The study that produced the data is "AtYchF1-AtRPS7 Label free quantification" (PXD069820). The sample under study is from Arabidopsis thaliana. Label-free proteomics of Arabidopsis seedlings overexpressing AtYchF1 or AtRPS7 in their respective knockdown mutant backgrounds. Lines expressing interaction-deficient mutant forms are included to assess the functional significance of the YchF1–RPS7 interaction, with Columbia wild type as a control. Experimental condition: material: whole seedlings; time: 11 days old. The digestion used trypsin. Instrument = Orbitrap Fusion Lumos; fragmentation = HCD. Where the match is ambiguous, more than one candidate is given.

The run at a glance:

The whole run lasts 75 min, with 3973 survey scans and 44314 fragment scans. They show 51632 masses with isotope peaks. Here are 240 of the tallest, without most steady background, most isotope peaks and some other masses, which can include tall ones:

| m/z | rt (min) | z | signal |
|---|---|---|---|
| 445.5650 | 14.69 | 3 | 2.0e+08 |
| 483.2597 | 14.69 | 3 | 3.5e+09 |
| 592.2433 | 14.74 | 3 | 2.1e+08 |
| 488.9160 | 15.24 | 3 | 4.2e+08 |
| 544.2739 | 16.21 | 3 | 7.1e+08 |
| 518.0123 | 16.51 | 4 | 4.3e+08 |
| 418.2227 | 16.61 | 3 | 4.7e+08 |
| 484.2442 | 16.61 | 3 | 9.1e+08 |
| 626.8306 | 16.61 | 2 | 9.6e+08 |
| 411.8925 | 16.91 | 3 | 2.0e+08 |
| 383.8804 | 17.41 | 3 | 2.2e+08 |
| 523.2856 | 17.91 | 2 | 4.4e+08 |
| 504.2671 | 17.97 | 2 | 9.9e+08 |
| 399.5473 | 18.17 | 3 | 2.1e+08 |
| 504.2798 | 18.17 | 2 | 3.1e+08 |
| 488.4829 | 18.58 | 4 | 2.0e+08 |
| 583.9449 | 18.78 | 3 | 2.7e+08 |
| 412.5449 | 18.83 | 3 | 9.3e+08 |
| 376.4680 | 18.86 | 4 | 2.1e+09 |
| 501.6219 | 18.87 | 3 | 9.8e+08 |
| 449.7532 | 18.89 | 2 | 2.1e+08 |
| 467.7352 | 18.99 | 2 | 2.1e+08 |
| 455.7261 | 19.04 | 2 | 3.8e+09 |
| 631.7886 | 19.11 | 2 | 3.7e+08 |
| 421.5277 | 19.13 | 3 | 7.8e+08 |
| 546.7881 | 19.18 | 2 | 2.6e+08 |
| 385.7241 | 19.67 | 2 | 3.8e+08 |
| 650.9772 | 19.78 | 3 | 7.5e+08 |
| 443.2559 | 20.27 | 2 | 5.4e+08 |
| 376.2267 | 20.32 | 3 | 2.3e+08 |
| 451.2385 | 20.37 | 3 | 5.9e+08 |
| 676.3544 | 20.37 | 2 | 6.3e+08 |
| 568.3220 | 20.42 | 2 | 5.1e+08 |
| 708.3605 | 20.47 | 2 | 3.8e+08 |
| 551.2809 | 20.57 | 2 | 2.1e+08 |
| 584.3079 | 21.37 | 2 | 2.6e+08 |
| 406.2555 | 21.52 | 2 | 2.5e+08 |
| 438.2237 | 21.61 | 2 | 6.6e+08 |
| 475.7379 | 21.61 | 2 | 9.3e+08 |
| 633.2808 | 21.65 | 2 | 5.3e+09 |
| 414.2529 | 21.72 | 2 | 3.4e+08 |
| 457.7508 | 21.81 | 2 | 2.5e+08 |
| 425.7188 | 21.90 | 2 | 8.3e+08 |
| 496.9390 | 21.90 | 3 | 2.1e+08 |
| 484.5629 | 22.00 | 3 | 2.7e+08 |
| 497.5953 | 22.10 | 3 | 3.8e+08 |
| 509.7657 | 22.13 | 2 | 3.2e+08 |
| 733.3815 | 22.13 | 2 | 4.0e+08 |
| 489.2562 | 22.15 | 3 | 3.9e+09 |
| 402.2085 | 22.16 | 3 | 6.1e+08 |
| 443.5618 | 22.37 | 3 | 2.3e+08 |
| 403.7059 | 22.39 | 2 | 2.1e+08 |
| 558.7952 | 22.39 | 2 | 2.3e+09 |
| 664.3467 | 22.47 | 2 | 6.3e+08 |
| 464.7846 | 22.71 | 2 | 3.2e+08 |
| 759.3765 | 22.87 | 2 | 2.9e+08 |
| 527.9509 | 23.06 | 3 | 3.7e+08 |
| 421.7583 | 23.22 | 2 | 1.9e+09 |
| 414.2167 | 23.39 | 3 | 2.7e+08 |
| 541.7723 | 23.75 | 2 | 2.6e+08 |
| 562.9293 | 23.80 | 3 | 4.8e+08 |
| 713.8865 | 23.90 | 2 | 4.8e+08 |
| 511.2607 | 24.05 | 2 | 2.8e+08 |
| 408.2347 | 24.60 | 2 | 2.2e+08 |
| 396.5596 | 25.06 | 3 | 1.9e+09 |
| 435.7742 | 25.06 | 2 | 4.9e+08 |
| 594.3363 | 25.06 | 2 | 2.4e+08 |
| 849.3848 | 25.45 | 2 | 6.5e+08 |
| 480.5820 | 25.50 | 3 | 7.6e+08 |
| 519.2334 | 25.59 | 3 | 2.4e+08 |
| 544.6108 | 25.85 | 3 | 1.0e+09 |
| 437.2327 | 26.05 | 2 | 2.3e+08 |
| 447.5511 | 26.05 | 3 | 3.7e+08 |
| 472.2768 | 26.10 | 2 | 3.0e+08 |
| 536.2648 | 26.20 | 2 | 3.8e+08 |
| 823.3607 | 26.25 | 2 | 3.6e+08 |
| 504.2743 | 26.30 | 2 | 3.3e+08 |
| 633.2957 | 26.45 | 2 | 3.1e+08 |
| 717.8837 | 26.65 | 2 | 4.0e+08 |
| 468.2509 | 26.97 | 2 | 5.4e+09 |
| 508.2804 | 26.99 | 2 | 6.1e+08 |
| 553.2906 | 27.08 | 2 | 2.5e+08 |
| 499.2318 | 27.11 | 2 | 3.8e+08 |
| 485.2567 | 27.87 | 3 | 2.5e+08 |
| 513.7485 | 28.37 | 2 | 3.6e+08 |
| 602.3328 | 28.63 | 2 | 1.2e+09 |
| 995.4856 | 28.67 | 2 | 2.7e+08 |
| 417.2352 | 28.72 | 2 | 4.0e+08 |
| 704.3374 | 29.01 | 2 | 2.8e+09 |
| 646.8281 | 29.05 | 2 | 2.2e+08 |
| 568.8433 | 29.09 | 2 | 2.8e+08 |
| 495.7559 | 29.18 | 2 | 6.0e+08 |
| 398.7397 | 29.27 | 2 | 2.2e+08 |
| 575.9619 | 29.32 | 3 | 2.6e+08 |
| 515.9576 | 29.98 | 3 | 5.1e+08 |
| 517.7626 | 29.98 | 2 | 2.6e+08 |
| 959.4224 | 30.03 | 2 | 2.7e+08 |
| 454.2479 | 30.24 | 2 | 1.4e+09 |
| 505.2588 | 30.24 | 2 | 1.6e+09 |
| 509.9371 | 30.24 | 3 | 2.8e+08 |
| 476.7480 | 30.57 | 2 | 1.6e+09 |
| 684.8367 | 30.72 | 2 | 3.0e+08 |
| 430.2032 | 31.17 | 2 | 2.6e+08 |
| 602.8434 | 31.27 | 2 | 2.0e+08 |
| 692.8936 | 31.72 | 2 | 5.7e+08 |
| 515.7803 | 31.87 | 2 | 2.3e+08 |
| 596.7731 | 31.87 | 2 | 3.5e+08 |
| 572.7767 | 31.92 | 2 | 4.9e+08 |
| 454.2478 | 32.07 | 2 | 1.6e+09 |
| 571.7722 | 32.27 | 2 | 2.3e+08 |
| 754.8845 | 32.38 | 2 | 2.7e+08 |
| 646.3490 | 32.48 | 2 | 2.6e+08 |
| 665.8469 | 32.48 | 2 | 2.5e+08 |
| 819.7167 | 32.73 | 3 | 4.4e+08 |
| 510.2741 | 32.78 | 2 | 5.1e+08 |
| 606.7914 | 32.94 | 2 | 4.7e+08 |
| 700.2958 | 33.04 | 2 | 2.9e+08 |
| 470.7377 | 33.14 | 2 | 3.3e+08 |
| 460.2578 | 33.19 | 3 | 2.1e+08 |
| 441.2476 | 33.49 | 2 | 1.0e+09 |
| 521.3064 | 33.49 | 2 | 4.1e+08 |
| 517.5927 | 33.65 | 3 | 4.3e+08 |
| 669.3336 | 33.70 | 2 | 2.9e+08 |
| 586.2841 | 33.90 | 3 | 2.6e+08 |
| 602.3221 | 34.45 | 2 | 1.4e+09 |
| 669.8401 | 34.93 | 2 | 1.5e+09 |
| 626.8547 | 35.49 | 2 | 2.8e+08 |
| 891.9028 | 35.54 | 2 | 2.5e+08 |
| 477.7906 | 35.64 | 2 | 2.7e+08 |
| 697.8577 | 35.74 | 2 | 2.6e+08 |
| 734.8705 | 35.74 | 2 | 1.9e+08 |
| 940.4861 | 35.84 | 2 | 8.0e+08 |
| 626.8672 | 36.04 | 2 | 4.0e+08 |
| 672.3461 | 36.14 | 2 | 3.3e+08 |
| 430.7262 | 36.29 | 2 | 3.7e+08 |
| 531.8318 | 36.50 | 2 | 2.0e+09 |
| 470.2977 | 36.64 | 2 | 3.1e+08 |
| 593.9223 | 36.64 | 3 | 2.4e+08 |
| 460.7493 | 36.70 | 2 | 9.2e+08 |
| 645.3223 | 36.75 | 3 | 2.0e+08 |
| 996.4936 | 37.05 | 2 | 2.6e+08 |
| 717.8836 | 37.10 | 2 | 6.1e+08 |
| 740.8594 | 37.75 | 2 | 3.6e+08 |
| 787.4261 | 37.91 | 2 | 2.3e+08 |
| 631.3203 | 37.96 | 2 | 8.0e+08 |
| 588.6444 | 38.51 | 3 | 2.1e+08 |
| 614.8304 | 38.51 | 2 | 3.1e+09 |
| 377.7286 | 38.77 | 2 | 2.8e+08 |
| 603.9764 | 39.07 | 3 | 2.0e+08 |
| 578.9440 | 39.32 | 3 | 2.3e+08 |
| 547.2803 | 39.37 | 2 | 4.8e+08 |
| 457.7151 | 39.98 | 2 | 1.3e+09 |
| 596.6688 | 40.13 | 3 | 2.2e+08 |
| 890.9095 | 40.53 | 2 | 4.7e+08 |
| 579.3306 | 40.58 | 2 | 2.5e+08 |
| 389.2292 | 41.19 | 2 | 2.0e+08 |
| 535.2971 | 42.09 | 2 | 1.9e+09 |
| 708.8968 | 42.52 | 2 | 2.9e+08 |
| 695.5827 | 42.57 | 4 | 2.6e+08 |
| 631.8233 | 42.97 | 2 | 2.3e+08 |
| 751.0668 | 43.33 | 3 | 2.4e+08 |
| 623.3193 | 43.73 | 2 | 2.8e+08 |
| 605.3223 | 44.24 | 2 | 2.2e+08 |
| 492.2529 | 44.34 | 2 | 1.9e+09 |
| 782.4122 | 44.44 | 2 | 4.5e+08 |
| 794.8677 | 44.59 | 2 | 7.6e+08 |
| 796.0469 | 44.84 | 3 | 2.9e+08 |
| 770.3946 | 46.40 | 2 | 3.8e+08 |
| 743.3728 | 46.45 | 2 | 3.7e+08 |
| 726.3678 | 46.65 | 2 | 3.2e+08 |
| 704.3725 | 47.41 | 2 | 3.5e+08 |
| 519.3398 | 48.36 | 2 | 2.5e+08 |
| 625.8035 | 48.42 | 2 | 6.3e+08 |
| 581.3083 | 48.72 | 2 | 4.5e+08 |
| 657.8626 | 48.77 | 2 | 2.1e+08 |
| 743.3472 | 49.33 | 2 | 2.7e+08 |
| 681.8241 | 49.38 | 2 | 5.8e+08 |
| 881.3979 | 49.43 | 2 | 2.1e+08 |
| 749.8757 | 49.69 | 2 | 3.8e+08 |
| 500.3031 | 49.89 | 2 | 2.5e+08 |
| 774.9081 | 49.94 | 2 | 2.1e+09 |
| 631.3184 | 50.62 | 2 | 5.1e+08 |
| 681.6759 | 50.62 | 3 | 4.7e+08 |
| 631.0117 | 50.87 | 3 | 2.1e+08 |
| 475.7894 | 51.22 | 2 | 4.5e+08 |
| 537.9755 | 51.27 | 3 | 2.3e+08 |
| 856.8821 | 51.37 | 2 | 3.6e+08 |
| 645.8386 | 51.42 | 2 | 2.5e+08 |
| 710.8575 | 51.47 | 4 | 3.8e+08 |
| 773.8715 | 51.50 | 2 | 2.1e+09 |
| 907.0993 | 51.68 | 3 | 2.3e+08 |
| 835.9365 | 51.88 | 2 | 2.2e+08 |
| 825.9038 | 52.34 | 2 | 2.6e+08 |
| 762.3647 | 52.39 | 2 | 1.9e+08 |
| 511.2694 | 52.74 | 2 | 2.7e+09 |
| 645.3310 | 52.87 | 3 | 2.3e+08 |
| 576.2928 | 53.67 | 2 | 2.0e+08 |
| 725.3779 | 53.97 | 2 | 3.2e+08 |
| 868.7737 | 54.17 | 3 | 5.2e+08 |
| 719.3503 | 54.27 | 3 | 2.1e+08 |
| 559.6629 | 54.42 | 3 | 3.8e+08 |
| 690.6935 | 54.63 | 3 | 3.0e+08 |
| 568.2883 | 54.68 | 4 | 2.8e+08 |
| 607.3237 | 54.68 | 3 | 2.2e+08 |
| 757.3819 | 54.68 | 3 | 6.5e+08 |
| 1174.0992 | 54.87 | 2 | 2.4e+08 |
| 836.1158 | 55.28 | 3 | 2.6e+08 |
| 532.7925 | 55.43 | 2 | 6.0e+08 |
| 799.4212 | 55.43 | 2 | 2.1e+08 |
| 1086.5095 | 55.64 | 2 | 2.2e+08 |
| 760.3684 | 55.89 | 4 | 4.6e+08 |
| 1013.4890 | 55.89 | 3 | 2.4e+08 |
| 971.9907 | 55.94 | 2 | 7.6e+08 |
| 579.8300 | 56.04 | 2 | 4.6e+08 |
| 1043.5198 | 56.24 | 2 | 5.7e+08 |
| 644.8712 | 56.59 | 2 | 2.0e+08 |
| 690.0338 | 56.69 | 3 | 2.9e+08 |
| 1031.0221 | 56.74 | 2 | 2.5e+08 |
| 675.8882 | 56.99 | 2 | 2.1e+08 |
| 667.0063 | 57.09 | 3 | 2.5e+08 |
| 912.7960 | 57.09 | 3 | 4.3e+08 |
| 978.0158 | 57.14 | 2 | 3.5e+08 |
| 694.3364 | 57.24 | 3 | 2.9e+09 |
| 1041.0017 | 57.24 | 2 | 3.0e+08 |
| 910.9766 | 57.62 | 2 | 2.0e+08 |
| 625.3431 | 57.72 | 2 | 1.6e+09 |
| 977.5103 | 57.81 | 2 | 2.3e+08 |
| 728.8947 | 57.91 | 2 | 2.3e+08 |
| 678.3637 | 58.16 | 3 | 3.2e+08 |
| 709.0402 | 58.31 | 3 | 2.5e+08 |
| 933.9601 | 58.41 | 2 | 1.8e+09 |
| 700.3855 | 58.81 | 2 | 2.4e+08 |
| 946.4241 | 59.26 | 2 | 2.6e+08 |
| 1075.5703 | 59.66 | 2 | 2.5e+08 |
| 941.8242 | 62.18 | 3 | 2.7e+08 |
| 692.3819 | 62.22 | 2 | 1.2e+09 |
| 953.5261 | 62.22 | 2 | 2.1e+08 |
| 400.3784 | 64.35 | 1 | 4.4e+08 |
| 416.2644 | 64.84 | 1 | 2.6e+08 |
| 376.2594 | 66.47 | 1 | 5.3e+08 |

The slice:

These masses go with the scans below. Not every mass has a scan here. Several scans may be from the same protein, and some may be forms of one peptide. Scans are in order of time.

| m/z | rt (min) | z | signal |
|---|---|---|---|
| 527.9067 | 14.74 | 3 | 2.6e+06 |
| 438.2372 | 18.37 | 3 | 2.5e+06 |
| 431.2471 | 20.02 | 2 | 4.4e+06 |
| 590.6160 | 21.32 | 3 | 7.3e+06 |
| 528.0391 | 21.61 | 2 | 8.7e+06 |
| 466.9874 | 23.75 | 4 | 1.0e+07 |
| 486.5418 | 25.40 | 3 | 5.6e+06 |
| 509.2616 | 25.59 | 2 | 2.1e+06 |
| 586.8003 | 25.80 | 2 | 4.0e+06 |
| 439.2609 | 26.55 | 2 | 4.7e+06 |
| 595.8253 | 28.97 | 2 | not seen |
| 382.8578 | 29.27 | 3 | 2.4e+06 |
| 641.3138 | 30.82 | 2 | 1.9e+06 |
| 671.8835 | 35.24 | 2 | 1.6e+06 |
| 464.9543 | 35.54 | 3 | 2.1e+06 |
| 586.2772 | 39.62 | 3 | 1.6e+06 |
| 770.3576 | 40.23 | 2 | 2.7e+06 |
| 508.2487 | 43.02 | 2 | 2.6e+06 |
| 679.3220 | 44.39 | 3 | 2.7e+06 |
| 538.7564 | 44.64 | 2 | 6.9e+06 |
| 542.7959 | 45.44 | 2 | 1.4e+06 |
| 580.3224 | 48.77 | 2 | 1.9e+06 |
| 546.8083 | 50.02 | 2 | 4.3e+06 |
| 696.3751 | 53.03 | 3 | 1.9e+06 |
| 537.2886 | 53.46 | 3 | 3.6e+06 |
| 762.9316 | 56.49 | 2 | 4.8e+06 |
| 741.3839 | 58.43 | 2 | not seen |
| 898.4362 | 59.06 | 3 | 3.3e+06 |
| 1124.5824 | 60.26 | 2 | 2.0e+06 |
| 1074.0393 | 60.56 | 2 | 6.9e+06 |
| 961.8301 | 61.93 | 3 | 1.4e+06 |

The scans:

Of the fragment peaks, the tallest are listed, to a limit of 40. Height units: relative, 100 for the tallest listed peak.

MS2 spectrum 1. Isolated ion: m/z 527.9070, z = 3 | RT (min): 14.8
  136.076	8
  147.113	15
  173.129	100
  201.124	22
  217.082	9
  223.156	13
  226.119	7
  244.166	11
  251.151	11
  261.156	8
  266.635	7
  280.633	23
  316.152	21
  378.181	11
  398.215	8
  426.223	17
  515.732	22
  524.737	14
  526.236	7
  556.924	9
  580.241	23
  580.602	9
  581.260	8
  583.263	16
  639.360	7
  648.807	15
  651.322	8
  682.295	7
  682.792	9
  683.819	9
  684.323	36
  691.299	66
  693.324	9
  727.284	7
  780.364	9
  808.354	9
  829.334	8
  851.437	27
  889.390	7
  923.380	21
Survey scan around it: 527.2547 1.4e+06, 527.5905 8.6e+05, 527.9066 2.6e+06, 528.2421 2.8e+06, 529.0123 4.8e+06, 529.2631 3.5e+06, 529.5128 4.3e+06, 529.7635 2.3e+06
Fragment assignments: a2 173.129, y12^2+ 691.299, y5 580.241, b2 201.124, internal DLS 316.152, y8 923.380, y10^2+ 583.263, y1 147.113, y3 378.181, y6 693.324, b12^2+ 682.792, internal SE 217.082, y7 808.354, y9^2+ 526.236, y12-18^2+ 682.295, b8 889.390
Interpretation: SLSENKDDLSDC(cam)AK, probability 0.99

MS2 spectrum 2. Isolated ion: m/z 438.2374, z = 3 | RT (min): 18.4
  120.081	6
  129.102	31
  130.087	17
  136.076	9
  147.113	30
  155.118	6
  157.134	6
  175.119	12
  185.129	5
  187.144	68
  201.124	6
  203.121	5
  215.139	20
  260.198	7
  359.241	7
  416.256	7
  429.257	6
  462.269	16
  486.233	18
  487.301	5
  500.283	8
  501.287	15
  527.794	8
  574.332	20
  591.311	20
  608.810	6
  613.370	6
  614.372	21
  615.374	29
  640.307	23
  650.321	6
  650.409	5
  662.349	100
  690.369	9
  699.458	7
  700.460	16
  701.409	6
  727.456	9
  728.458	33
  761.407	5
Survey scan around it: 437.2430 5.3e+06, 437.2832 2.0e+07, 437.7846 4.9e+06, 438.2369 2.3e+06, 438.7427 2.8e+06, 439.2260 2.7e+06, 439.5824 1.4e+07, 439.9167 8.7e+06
Fragment assignments: b6 640.307, y5 574.332, b4 486.233, y1 175.119, y3 359.241, b2-17^2+ 120.081, y4 487.301
Interpretation: RVDDPGVSQLAR, probability 0.90

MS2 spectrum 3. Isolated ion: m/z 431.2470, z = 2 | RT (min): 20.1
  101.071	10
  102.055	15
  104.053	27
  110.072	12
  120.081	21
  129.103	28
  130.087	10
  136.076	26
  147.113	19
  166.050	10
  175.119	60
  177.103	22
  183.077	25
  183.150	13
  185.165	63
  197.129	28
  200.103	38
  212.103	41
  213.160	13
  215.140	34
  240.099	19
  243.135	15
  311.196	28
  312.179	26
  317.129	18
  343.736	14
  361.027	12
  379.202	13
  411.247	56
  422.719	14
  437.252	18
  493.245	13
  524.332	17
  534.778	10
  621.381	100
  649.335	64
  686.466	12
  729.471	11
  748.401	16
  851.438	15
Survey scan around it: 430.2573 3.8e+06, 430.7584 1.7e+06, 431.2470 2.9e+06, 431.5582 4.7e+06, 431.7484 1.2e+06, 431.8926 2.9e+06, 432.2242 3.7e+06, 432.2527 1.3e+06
Fragment assignments: y6 649.335, a2 185.165, y1-18 129.103, y1 147.113, y7 748.401, b2 213.160, y4 493.245, y1-17 130.087
Interpretation: LVGVC(cam)VSK, probability 0.95
Probably co-isolated: AQLEDDPIVHR, 3+, precursor 431.56. Ions: y1 175.119, b2 200.103, y2 312.179, y3 411.247, y4 524.332, y5 621.381, y7 851.438

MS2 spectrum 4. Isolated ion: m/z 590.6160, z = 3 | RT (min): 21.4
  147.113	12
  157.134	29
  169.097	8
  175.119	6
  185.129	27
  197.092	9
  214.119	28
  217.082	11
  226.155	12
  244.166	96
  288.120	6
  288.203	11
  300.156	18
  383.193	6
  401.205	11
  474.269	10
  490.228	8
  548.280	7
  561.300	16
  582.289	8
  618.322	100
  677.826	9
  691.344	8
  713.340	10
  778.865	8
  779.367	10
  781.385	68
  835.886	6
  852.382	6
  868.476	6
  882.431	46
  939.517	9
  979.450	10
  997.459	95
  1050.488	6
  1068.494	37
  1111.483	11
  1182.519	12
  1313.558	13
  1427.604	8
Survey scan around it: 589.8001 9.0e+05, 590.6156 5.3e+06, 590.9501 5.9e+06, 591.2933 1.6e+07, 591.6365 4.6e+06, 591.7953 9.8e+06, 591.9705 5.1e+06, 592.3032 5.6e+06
Fragment assignments: y2 244.166, b2 214.119, y2-18 226.155, y1 147.113, y14^2+ M+1 779.367, y13^2+ 713.340, b2-17 197.092, y12^2+ 677.826, y14^2+ 778.865, y10^2+ 548.280, internal ETG 288.120, y15^2+ 835.886
Interpretation: VNMAC(cam)VNHETGVVDPK, probability 0.90
Probably co-isolated: LADTYGSGELR, 2+, precursor 591.29. Ions: y1 175.119, b2 185.129, y2 288.203, b3 300.156, b4 401.205, y4 474.269, y5 561.300, y6 618.322, y7 781.385, y8 882.431, y9 997.459, y10 1068.494

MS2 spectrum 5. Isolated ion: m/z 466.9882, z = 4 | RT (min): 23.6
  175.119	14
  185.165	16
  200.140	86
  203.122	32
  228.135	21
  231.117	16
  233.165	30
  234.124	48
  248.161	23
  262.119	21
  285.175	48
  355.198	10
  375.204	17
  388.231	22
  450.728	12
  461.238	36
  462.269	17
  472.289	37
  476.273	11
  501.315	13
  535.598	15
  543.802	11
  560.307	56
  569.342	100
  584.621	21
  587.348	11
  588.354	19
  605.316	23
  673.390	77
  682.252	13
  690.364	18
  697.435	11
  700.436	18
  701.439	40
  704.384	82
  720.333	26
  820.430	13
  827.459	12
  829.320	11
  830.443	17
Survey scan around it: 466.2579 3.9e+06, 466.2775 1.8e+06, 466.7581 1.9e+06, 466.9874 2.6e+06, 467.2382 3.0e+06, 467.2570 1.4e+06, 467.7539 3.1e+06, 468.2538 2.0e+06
Fragment assignments: y5 569.342, y5^2+ 285.175, y4 472.289, a2 233.165, y14^3+ 584.621, y4-17^2+ 228.135, y8^2+ 462.269, y13^3+ 535.598, y1 175.119, y6 697.435, y9^2+ 543.802, internal PEK 355.198
Interpretation: LFC(cam)DKDYPEKPPTVR, probability 0.99
Probably co-isolated: NFLVGGAEK, 2+, precursor 467.75. Ions: b2 262.119, b3 375.204, y5 461.238, y6 560.307, y7 673.390

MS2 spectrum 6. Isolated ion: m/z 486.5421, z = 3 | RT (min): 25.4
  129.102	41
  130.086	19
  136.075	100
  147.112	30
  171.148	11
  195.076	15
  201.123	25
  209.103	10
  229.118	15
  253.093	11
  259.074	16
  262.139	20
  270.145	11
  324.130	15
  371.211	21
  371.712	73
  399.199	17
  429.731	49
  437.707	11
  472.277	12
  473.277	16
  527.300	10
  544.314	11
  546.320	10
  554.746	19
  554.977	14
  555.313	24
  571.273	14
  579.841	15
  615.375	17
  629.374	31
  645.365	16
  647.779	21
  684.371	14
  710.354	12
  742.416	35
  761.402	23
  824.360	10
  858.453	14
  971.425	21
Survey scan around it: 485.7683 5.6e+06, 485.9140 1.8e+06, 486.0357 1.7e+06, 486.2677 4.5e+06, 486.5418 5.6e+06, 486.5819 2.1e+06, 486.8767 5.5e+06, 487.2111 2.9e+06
Fragment assignments: Y immonium 136.075, y1-18 129.102, y1 147.112, y10^2+ 647.779, y7 971.425, y2 262.139, y8^2+ 554.746, y1-17 130.086, y3 399.199, internal DAH 324.130, y6 824.360
Interpretation: YDAHFDYFHDK, probability 0.99

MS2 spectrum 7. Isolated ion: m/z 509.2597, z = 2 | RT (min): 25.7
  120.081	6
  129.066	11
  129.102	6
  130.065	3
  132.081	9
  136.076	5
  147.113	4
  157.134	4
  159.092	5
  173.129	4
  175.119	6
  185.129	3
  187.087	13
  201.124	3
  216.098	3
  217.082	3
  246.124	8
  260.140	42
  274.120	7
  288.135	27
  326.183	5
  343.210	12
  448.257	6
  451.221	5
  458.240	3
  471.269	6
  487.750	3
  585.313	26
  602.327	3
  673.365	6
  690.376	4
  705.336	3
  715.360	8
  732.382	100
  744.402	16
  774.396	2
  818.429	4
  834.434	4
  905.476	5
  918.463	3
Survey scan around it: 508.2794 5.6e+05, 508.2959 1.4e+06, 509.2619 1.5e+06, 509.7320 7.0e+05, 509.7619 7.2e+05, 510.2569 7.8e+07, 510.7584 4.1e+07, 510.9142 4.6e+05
Fragment assignments: y7 744.402, a2 246.124, b2 274.120, y6 673.365, y1 175.119, W immonium 159.092, y5 602.327
Interpretation: SWAAEINAR, probability 0.90

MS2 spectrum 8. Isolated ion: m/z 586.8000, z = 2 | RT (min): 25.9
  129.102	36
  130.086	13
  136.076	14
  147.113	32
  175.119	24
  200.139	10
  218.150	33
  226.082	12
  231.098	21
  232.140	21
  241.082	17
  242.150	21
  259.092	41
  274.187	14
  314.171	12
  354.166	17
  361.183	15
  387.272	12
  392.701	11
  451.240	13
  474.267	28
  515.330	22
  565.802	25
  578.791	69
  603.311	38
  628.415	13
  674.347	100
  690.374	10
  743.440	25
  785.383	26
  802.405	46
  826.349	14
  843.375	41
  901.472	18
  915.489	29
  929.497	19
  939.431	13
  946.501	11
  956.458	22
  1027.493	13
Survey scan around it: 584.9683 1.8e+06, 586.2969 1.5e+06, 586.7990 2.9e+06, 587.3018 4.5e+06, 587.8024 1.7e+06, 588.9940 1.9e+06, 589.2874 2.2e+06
Fragment assignments: y6 743.440, y1 175.119, y4 515.330, y8 929.497, y5 628.415, b2-18 226.082, y3 387.272
Interpretation: ENGEDLQVLR, probability 0.45 or ENGEDIQVLR, probability 0.45
Mass alone cannot separate the I and L versions.

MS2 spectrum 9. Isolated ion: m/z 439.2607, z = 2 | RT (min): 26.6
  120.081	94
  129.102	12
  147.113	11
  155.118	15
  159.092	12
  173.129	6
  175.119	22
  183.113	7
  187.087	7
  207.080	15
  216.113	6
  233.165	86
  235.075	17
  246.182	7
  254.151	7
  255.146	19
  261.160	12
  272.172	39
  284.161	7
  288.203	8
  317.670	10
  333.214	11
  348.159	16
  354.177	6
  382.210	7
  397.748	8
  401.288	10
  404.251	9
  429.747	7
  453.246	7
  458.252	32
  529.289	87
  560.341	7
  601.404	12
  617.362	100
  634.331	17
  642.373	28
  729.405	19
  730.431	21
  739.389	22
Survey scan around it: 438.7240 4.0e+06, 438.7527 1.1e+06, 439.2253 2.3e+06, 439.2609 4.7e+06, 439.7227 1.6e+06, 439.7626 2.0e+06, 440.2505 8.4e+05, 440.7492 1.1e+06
Fragment assignments: y7 617.362, F immonium 120.081, a2 233.165, y1-18 129.102, b2 261.160, y3 333.214, y1 147.113, y4 404.251, y2 246.182, y6 560.341
Interpretation: FLGGVASVK, probability 0.99
Probably co-isolated: M(ox)SIAWPR, 2+, precursor 438.72. Ions: y1 175.119, b2 235.075, y2 272.172, b3 348.159, y3 458.252, y4 529.289, y5 642.373, y6 729.405

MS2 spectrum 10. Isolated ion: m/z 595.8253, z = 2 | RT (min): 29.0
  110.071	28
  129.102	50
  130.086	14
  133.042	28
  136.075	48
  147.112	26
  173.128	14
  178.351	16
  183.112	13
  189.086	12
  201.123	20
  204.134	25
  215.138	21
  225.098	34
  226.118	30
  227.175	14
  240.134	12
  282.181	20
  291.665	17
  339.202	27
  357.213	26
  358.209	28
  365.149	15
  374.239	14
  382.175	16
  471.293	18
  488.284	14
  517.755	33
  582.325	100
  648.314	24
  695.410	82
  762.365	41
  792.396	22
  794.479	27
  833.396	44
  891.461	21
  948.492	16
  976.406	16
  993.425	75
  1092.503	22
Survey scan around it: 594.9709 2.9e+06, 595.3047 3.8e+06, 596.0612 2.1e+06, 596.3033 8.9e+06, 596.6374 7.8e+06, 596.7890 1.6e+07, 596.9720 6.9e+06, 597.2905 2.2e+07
Fragment assignments: y1-18 129.102, Y immonium 136.075, y3 358.209, internal TVVG 357.213, y1 147.112, y7 792.396, y8 891.461, b3-18 282.181, b2 201.123, a2 173.128, y1-17 130.086, b2-18 183.112
Interpretation: VTVVGYVDPNK, probability 0.99

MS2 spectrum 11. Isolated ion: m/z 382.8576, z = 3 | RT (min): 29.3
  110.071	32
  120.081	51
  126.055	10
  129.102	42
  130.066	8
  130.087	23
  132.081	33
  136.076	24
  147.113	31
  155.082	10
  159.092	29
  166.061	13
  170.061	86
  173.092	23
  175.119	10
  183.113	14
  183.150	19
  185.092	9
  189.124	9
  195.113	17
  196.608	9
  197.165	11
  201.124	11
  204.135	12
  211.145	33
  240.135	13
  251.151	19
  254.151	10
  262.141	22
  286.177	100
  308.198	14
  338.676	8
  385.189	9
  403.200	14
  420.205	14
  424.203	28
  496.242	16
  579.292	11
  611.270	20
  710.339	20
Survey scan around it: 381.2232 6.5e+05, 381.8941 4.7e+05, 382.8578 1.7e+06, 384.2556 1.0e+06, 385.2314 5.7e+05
Fragment assignments: F immonium 120.081, y1-18 129.102, H immonium 110.071, y1 147.113, W immonium 159.092, y7^2+ 424.203, y1-17 130.087, y2 262.141, y5 611.270, y6 710.339, y4 496.242
Interpretation: WIHVDSFDK, probability 0.99

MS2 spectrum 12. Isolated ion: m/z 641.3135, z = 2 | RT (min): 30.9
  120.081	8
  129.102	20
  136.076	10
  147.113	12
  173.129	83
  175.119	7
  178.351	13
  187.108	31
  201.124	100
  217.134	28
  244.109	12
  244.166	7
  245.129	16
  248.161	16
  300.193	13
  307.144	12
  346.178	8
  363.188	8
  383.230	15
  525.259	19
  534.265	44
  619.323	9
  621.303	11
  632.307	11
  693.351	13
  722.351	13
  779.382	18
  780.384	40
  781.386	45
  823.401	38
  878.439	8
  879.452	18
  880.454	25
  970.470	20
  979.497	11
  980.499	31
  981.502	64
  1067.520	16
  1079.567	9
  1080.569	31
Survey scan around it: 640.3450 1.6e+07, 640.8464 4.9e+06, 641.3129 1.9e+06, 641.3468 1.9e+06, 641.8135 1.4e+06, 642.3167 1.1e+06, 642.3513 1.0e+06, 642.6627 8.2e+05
Fragment assignments: y8 823.401, a2 187.108, y9 970.470, y1-18 129.102, y10-18^2+ 525.259, y10 1067.520, y7 722.351, y1 147.113, y2 307.144, parent-18^2+ 632.307, y6 621.303, F immonium 120.081, internal PFT 346.178
Interpretation: DVPFTTSAGVC(cam)K, probability 0.99
Probably co-isolated: SLVTVSSEIDTK, 2+, precursor 639.84. Ions: b2 201.124, y2 248.161, b3 300.193, y3 363.188, y7 779.382, y9 979.497

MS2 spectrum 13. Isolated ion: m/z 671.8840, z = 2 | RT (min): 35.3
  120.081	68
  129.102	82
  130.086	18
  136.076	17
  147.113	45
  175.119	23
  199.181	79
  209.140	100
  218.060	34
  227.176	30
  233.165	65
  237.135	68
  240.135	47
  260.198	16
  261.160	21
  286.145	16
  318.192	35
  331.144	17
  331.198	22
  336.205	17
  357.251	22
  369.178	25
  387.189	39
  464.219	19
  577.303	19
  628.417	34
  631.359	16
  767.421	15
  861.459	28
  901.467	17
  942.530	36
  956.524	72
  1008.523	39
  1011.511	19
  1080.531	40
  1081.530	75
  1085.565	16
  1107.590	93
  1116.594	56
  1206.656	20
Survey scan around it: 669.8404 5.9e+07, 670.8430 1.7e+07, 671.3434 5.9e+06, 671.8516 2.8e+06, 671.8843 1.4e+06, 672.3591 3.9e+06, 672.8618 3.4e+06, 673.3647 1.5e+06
Fragment assignments: y1-18 129.102, a2 199.181, y11 1116.594, y1 147.113, y9 942.530, b2 227.176, y3 331.198, y1-17 130.086, y6^2+ 336.205
Interpretation: LISSPSSIINPSK, probability 0.80

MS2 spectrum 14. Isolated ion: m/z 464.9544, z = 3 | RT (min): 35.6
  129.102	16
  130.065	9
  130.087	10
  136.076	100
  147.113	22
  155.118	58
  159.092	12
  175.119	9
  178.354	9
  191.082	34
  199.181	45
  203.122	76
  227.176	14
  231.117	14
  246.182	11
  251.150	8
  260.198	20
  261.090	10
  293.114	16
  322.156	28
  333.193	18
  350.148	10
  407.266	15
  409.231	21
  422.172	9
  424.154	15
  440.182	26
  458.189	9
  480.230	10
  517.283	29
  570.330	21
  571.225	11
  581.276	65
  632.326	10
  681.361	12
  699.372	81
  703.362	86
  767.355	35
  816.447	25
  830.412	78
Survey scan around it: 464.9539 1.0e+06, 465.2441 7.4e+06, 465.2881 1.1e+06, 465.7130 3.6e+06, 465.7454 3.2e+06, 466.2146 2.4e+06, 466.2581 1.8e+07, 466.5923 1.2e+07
Fragment assignments: y3 409.231, y1 175.119, b2 251.150
Interpretation: LHPTLPLLVPHR, probability 0.90
Probably co-isolated: VMEYFIK, 2+, precursor 465.24. Ions: y1 147.113, b2 231.117, y2 260.198, y3 407.266, y4 570.330, y5 699.372, y6 830.412

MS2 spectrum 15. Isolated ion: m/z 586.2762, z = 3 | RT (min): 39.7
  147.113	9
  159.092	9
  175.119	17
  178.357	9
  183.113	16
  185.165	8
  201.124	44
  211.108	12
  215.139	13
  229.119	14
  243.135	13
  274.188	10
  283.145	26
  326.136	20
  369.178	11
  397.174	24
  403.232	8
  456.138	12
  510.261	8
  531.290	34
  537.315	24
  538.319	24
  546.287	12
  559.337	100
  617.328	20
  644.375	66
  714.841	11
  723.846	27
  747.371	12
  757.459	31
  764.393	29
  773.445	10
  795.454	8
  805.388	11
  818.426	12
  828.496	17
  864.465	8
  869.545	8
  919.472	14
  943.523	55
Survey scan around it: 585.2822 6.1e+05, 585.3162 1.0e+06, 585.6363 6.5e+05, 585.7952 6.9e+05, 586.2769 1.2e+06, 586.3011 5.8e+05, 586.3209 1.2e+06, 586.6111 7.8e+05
Fragment assignments: y13^2+ 723.846, a2 283.145, y1 175.119, y8 919.472, y7 818.426, y6 747.371, y13-18^2+ 714.841, y14^2+ 805.388
Interpretation: FYGGFEHTALEVAC(cam)R, probability 0.90

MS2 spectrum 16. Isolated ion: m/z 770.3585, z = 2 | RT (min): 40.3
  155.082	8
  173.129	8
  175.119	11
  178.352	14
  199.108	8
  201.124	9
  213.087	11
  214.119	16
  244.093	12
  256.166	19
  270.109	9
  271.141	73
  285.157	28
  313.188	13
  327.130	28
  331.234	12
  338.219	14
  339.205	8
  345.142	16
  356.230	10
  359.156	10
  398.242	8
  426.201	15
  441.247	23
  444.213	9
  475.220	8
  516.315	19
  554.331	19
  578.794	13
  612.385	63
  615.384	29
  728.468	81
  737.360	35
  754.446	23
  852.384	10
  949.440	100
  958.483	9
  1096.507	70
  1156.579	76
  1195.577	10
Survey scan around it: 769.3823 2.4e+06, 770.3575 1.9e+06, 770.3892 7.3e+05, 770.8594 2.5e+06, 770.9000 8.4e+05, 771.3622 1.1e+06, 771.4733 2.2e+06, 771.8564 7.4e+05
Fragment assignments: y8 949.440, y9 1096.507, y6 737.360, b4-18 327.130, b4 345.142, b5-18 426.201, b3 244.093, y1 175.119, y10 1195.577, y7 852.384, b5 444.213, y8^2+ 475.220
Interpretation: GGETVFPDAQEFSR, probability 0.99

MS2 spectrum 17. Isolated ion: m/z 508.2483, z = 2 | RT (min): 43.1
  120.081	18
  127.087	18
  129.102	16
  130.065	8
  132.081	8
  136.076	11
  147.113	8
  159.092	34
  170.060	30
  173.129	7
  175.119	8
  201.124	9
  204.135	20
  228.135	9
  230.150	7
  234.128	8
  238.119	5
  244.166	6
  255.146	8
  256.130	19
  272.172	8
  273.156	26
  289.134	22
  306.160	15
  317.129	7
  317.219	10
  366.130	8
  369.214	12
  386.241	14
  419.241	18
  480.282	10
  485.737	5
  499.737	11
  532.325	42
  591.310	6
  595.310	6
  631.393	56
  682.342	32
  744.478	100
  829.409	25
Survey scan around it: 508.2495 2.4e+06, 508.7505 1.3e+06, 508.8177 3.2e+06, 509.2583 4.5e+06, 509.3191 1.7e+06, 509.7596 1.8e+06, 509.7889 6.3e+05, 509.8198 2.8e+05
Fragment assignments: W immonium 159.092, y6 682.342, y7 829.409, y2 204.135, F immonium 120.081, y1-18 129.102, a2 306.160, Y immonium 136.076, parent-17^2+ 499.737, y3 317.219, y4 480.282, y1 147.113, internal SDY 366.130, y5 595.310
Interpretation: WFSDYLGK, probability 0.99

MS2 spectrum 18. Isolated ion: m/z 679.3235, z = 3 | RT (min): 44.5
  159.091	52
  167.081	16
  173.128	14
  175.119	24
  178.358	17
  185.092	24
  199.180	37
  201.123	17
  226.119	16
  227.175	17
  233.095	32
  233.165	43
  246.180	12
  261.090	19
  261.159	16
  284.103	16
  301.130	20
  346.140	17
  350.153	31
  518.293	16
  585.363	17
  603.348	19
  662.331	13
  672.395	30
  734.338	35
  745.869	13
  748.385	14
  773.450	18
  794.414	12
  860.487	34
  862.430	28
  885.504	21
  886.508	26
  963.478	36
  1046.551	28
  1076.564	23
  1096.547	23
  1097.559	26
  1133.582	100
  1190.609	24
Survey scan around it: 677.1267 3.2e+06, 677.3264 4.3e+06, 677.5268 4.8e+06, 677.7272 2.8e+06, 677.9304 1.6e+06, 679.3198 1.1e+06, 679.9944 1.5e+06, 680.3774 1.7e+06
Fragment assignments: W immonium 159.091, y9 963.478, a2 233.095, y8 862.430, y11 1190.609, y10 1076.564, b2 261.090, y5 518.293, y7 748.385, y13^2+ 745.869
Interpretation: EMVWNWNLTNTEGEGKK, probability 0.99

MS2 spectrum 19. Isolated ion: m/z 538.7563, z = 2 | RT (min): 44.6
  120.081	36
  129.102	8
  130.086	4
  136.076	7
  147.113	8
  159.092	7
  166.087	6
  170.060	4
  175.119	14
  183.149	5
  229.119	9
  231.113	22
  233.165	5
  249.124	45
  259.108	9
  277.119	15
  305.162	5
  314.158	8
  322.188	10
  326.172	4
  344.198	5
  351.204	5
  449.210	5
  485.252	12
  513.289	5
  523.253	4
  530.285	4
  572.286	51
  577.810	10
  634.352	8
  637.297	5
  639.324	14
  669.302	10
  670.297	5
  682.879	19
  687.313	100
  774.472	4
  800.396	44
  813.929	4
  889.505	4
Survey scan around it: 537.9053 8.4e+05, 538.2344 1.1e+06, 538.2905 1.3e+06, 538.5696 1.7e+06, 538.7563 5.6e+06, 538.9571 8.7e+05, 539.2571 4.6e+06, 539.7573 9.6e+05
Fragment assignments: y5 687.313, y4 572.286, a2 249.124, y6 800.396, F immonium 120.081, b2 277.119, y1 175.119, y3 485.252, y2 322.188, y5-18 669.302, internal ID 229.119, b2-18 259.108, Y immonium 136.076, y2-17 305.162
Interpretation: EFIDSYFR, probability 0.99

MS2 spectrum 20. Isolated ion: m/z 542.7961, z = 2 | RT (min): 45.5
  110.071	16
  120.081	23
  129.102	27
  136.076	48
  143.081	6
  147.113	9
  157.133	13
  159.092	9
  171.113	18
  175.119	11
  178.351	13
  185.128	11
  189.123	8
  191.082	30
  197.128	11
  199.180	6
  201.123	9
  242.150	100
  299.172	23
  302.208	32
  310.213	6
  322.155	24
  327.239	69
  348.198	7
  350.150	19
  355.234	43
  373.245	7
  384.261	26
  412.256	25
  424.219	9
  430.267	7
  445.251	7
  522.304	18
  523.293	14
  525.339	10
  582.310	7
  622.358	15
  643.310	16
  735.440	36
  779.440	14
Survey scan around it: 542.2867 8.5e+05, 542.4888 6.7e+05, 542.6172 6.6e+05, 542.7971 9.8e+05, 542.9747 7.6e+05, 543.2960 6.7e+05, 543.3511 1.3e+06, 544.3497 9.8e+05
Fragment assignments: Y immonium 136.076, y6 735.440, y1-18 129.102, a2 322.155, b2 350.150, y5 622.358, y4 523.293, y1 147.113, W immonium 159.092, y3 424.219
Interpretation: YWLVVNYK, probability 0.99

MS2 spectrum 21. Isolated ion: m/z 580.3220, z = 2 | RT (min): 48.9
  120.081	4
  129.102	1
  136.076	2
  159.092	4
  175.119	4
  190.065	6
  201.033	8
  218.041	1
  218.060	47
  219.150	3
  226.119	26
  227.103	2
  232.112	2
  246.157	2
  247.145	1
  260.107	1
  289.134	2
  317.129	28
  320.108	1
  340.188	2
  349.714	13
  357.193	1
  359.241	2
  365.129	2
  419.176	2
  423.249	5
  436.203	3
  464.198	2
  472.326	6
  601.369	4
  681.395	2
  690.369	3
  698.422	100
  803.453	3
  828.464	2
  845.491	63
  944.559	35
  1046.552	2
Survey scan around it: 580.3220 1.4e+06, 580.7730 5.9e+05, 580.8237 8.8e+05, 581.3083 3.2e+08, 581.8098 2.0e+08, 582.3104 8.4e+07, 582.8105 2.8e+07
Fragment assignments: W immonium 159.092, y6 690.369, y7 803.453, y9 1046.552, y1-18 129.102, b3 357.193
Interpretation: LGWIDESIVK, probability 0.90

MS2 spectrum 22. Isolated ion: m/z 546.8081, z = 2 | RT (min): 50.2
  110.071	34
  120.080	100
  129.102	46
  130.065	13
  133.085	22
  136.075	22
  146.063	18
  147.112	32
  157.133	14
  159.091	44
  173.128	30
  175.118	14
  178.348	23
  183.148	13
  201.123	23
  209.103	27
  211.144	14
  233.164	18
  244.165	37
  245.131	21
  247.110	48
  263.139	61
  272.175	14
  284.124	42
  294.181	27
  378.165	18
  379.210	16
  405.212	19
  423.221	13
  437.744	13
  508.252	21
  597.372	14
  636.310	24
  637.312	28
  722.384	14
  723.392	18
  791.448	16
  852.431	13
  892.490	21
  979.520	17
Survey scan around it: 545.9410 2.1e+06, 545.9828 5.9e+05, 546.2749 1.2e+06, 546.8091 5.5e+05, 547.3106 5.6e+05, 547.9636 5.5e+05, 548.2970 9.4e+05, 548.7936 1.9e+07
Fragment assignments: F immonium 120.080, y1-18 129.102, W immonium 159.091, y2 244.165, y1 147.112, a2 173.128, y5-18^2+ 294.181, b2 201.123, y7 892.490, y8 979.520, y6 791.448, y7-18^2+ 437.744
Interpretation: LSTWTFLPK, probability 0.50 or ISTWTFLPK, probability 0.50
Mass alone cannot separate the I and L versions.
Probably co-isolated: HAIGEQFEWIEFK, 3+, precursor 545.27. Ions: b2 209.103, b4 379.210, y3 423.221, b5 508.252, b6 636.310, y5 722.384

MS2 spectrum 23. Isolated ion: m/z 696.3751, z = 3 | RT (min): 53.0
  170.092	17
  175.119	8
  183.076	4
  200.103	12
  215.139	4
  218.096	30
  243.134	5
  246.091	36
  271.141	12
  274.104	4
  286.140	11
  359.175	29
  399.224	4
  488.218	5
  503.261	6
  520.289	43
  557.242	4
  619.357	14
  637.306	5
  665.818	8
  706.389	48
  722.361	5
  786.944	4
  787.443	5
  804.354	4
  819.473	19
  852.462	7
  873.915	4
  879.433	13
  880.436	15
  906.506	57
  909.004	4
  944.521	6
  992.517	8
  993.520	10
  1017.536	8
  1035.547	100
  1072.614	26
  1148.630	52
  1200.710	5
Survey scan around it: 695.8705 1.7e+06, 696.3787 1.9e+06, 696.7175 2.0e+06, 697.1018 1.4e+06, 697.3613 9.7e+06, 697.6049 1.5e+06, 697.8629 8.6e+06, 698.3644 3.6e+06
Fragment assignments: y9 1072.614, b3 271.141, b2 200.103, y1 175.119, y15^2+ 852.462, y17^2+ 944.521, y14^2+ M+1 787.443, y10 1200.710, y14^2+ 786.944, b2-17 183.076, y16^2+ 909.004
Interpretation: AQALMSADVKPEQFAILVR, probability 0.85

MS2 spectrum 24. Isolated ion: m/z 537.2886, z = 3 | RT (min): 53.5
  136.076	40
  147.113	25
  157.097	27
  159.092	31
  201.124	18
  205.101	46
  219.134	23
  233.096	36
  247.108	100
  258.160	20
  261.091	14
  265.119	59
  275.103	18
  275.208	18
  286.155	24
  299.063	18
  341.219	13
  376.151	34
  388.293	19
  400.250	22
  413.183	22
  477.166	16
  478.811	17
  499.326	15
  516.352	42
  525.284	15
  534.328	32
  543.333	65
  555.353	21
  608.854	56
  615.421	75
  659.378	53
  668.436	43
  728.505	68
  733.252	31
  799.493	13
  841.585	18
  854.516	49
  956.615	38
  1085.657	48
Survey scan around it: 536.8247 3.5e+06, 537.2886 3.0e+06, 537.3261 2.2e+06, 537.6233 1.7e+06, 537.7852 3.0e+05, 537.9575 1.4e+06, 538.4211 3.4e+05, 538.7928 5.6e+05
Fragment assignments: y5 615.421, y6 728.505, y9^2+ 543.333, a2 265.119, y10^2+ 608.854, y11^2+ 659.378, y9 1085.657, internal TM-28 205.101, y4 516.352, Y immonium 136.076, y8 956.615, internal TM 233.096, b3-18 376.151, y9-18^2+ 534.328, y1 147.113, y3 388.293, y7 841.585, y2 275.208, b2-18 275.103, y8^2+ 478.811, internal TMED 477.166, y4-17 499.326, internal ME 261.091, internal LVQ 341.219
Interpretation: EYTMEDILVQLKK, probability 0.99

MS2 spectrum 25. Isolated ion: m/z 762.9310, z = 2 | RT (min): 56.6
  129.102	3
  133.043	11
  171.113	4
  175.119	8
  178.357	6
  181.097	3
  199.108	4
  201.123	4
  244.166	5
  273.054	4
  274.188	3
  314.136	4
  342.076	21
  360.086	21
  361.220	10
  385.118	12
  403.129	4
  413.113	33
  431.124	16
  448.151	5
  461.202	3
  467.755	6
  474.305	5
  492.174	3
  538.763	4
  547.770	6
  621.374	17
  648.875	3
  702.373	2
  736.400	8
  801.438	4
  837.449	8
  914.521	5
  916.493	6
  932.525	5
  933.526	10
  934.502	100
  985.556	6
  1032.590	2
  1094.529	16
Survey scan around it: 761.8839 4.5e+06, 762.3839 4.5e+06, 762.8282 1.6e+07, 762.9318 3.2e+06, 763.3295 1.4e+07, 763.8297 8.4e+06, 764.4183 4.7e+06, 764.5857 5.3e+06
Fragment assignments: y9 985.556, y2 244.166, y8 914.521, a2 201.123, y7 801.438, y12^2+ 648.875, y1-18 129.102, y6 702.373
Interpretation: VEPTLALVESELPK, probability 0.90

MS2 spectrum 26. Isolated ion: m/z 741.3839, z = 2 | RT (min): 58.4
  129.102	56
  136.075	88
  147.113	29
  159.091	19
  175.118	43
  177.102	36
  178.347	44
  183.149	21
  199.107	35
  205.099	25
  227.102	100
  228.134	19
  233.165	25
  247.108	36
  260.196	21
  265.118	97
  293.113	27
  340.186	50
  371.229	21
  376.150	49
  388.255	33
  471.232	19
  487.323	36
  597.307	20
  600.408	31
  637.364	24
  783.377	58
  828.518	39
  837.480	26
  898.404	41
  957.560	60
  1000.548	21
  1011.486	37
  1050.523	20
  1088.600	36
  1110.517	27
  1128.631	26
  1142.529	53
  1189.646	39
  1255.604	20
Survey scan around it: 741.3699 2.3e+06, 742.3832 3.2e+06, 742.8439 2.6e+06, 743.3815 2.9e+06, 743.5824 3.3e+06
Relative to scan 24, this peptide measures about 128.09 Da lighter. The peaks in common include that scan's y1. Shifted by that mass: scan 24's y3 to 260.196 (y2 here), y4 to 388.255 (y3 here), y5 to 487.323 (y4 here), y6 to 600.408 (y5 here), y8 to 828.518 (y7 here).
Fragment assignments: a2 265.118, Y immonium 136.075, y8 957.560, y1-18 129.102, b3-18 376.150, y10 1189.646, y7 828.518, y4 487.323, y9 1088.600, y3 388.255, y5 600.408, y1 147.113, b2 293.113, y3-17 371.229, y2 260.196, internal VQ 228.134
Interpretation: EYTMEDILVQLK, probability 0.99

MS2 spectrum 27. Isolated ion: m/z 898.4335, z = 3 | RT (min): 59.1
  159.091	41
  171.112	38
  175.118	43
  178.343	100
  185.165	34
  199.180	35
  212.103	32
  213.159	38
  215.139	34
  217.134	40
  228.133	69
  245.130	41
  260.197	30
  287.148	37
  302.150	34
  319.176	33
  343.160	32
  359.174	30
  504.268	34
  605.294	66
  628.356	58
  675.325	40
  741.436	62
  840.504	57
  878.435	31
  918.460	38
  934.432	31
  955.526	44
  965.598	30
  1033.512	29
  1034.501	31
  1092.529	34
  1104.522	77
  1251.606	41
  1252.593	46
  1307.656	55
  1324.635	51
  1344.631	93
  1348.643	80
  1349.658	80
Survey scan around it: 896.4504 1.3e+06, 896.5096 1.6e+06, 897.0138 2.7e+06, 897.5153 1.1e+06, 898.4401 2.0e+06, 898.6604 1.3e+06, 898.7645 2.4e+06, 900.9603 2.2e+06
Fragment assignments: b11 1344.631, y11 M+1 1349.658, y11 1348.643, y9 1104.522, b6 741.436, b5 628.356, b7 840.504, b8 955.526, W immonium 159.091, y10 1251.606, y7 918.460, b2-17 287.148, y4 504.268, internal PFG 302.150, y2 260.197
Interpretation: FRPNILVDNC(cam)DPFGEDLWDEIK picked at isotope +1, probability 0.90

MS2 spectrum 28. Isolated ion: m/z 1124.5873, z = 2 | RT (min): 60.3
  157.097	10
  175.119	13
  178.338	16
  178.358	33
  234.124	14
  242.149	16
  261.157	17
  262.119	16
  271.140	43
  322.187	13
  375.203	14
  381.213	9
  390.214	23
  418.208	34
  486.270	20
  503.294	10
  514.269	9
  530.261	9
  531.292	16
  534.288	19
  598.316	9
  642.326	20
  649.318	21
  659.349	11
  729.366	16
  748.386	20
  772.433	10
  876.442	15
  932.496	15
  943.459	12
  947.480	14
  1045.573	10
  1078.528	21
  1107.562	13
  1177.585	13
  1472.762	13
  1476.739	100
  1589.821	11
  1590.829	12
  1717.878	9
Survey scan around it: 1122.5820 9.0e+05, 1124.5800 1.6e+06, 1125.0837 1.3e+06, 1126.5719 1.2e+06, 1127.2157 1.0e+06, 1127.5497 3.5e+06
Fragment assignments: y15 1476.739, b3 271.140, b4 418.208, a4 390.214, y11 1078.528, y7 649.318, b6-17 642.326, y8 748.386, y6 534.288, y3 261.157, b5 531.292, internal NF 262.119, internal IQ 242.149, y9 876.442, y10 947.480, internal NFI 375.203, internal NF-28 234.124, y12 1177.585, y16 M+1 1590.829, b6 659.349, y16 1589.821, b7 772.433, b2 157.097, a5 503.294, y17 1717.878, internal PTTVM 530.261, b5-17 514.269
Interpretation: GVNFIQIPTTVMAQVDSSVGGK, probability 0.99

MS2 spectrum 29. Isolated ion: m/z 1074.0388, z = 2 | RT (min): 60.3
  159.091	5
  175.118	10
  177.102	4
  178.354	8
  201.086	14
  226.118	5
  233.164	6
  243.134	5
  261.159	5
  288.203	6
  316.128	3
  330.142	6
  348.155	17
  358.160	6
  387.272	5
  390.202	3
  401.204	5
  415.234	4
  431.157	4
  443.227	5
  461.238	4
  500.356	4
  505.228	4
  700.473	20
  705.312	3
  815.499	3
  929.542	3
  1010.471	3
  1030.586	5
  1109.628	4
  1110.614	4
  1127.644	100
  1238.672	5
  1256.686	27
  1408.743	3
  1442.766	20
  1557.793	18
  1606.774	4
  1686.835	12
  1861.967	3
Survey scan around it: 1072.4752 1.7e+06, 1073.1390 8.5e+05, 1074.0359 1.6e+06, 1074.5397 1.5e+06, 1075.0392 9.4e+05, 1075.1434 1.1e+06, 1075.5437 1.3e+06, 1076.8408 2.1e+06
Fragment assignments: y10 1127.644, y11 1256.686, y6 700.473, y12 1442.766, y13 1557.793, b3 348.155, b2 201.086, y14 1686.835, y1 175.118, y2 288.203, internal FL-28 233.164, internal LED 358.160, b3-18 330.142, internal LE 243.134, W immonium 159.091, y11-18 1238.672, b4-18 443.227, internal FL 261.159, y9 1030.586, y3 387.272, internal FLED 505.228, y10-18 1109.628, y10-17 1110.614, internal EDW 431.157, b4 461.238, y4 500.356, y8 929.542, internal FLE 390.202, y7 815.499, internal WE 316.128, b6 705.312
Interpretation: EAFLEDWEPTNDSLLVIR, probability 0.99

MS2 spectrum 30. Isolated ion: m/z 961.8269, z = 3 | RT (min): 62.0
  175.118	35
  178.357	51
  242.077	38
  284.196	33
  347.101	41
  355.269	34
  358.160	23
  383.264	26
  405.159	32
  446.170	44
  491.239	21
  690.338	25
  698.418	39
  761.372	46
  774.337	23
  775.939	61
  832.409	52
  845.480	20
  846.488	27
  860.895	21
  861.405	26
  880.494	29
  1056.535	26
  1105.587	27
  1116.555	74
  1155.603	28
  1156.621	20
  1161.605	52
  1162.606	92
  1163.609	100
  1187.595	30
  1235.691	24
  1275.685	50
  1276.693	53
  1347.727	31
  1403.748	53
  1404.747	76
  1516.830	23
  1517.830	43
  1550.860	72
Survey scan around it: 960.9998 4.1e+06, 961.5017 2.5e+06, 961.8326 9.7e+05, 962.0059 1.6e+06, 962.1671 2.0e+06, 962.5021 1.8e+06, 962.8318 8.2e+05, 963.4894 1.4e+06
Fragment assignments: y11 1116.555, y8 832.409, y7 761.372, y1 175.118, a4 355.269, b3 284.196, y12 1187.595, b11 1155.603, b4 383.264, b10 1056.535, y6 690.338, internal IED 358.160, y4 491.239
Interpretation: ILGVPTSEC(cam)VVIEDALAGVQAAQAANMR, probability 0.90

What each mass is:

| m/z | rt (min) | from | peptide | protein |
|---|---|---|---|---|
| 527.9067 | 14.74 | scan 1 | SLSENKDDLSDC(cam)AK | P4H2 |
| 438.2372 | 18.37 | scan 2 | RVDDPGVSQLAR | HIPP26 |
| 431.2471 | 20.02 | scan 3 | LVGVC(cam)VSK | At5g10920 |
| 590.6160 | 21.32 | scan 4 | VNMAC(cam)VNHETGVVDPK | UEV1D |
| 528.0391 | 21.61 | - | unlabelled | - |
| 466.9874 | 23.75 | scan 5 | LFC(cam)DKDYPEKPPTVR | UEV1D (or a close relative) |
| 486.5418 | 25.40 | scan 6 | YDAHFDYFHDK | P4H2 (or a close relative) |
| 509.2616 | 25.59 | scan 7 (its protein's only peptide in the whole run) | SWAAEINAR | 5'-deoxynucleotidase (A0A5S9VYD3) (rests on one peptide) |
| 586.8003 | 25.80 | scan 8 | ENGEDLQVLR (I or L uncertain) | P4H2 (or a close relative) |
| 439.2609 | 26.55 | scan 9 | FLGGVASVK | SOQ1 |
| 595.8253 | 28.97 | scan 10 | VTVVGYVDPNK | HIPP26 |
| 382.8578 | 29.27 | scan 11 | WIHVDSFDK | P4H2 |
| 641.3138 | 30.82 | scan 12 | DVPFTTSAGVC(cam)K | At4g13780 |
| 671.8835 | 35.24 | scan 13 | LISSPSSIINPSK (uncertain) | P4H2, if the peptide is right |
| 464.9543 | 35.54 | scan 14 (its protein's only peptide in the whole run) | LHPTLPLLVPHR | CYP706A1 (rests on one peptide) |
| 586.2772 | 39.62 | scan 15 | FYGGFEHTALEVAC(cam)R | OSCA3.1 |
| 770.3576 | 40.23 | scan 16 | GGETVFPDAQEFSR | P4H2 |
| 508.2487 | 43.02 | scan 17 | WFSDYLGK | T19K24.17 |
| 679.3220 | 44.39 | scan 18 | EMVWNWNLTNTEGEGKK | T19K24.17 |
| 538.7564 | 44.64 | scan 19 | EFIDSYFR | OSCA3.1 |
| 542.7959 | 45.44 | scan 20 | YWLVVNYK | T19K24.17 |
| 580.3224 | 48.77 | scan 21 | LGWIDESIVK | DHQS |
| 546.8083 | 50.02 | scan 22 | LSTWTFLPK (I or L uncertain) | P4H2 (or a close relative) |
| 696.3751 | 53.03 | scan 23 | AQALMSADVKPEQFAILVR | OSCA3.1 |
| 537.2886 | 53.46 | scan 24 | EYTMEDILVQLKK | UEV1D |
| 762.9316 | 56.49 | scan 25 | VEPTLALVESELPK | T19K24.17 |
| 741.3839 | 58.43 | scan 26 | EYTMEDILVQLK | UEV1D |
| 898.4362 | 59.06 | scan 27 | FRPNILVDNC(cam)DPFGEDLWDEIK picked at isotope +1 | T19K24.17 |
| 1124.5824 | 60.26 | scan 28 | GVNFIQIPTTVMAQVDSSVGGK | DHQS |
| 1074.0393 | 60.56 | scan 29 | EAFLEDWEPTNDSLLVIR | T19K24.17 |
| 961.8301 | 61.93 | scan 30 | ILGVPTSEC(cam)VVIEDALAGVQAAQAANMR | SOQ1 |

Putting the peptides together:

- Scans 1, 6, 8, 11, 16 and 22: 6 peptides of Prolyl 4-hydroxylase 2 (P4H2, F4JAU3). These scans cover residues 111-129, 136-146, 169-182, 184-197 and 243-251 of its 299 residues. 3 of the peptides could also come from a close relative. Scan 13 may belong here too.
- Scans 2 and 10: 2 peptides of Heavy metal-associated isoprenylated plant protein 26 (HIPP26, Q9SZN7). These scans cover residues 65-75 and 119-130 of its 153 residues.
- Scans 4, 5, 24 and 26: 4 peptides of Ubiquitin-conjugating enzyme E2 variant 1D (UEV1D, Q9SVD7). These scans cover residues 70-84, 89-104 and 115-127 of its 146 residues. 1 of the peptides could also come from a close relative.
- Scans 9 and 30: 2 peptides of Protein SUPPRESSOR OF QUENCHING 1, chloroplastic (SOQ1, Q8VZ10). These scans cover residues 123-131 and 229-256 of its 1055 residues.
- Scans 15, 19 and 23: 3 peptides of Hyperosmolality-gated Ca2+ permeable channel 3.1 (OSCA3.1, Q9C8G5). These scans cover residues 179-197, 210-217 and 664-678 of its 724 residues.
- Scans 17, 18, 20, 25, 27 and 29: 6 peptides of Molybdenum cofactor sulfurase family protein (T19K24.17, O48588). These scans cover residues 38-45, 53-84, 124-131, 189-210 and 270-286 of its 308 residues.
- Scans 21 and 28: 2 peptides of 3-dehydroquinate synthase, chloroplastic (DHQS, Q8VYV7). These scans cover residues 200-221 and 361-370 of its 442 residues.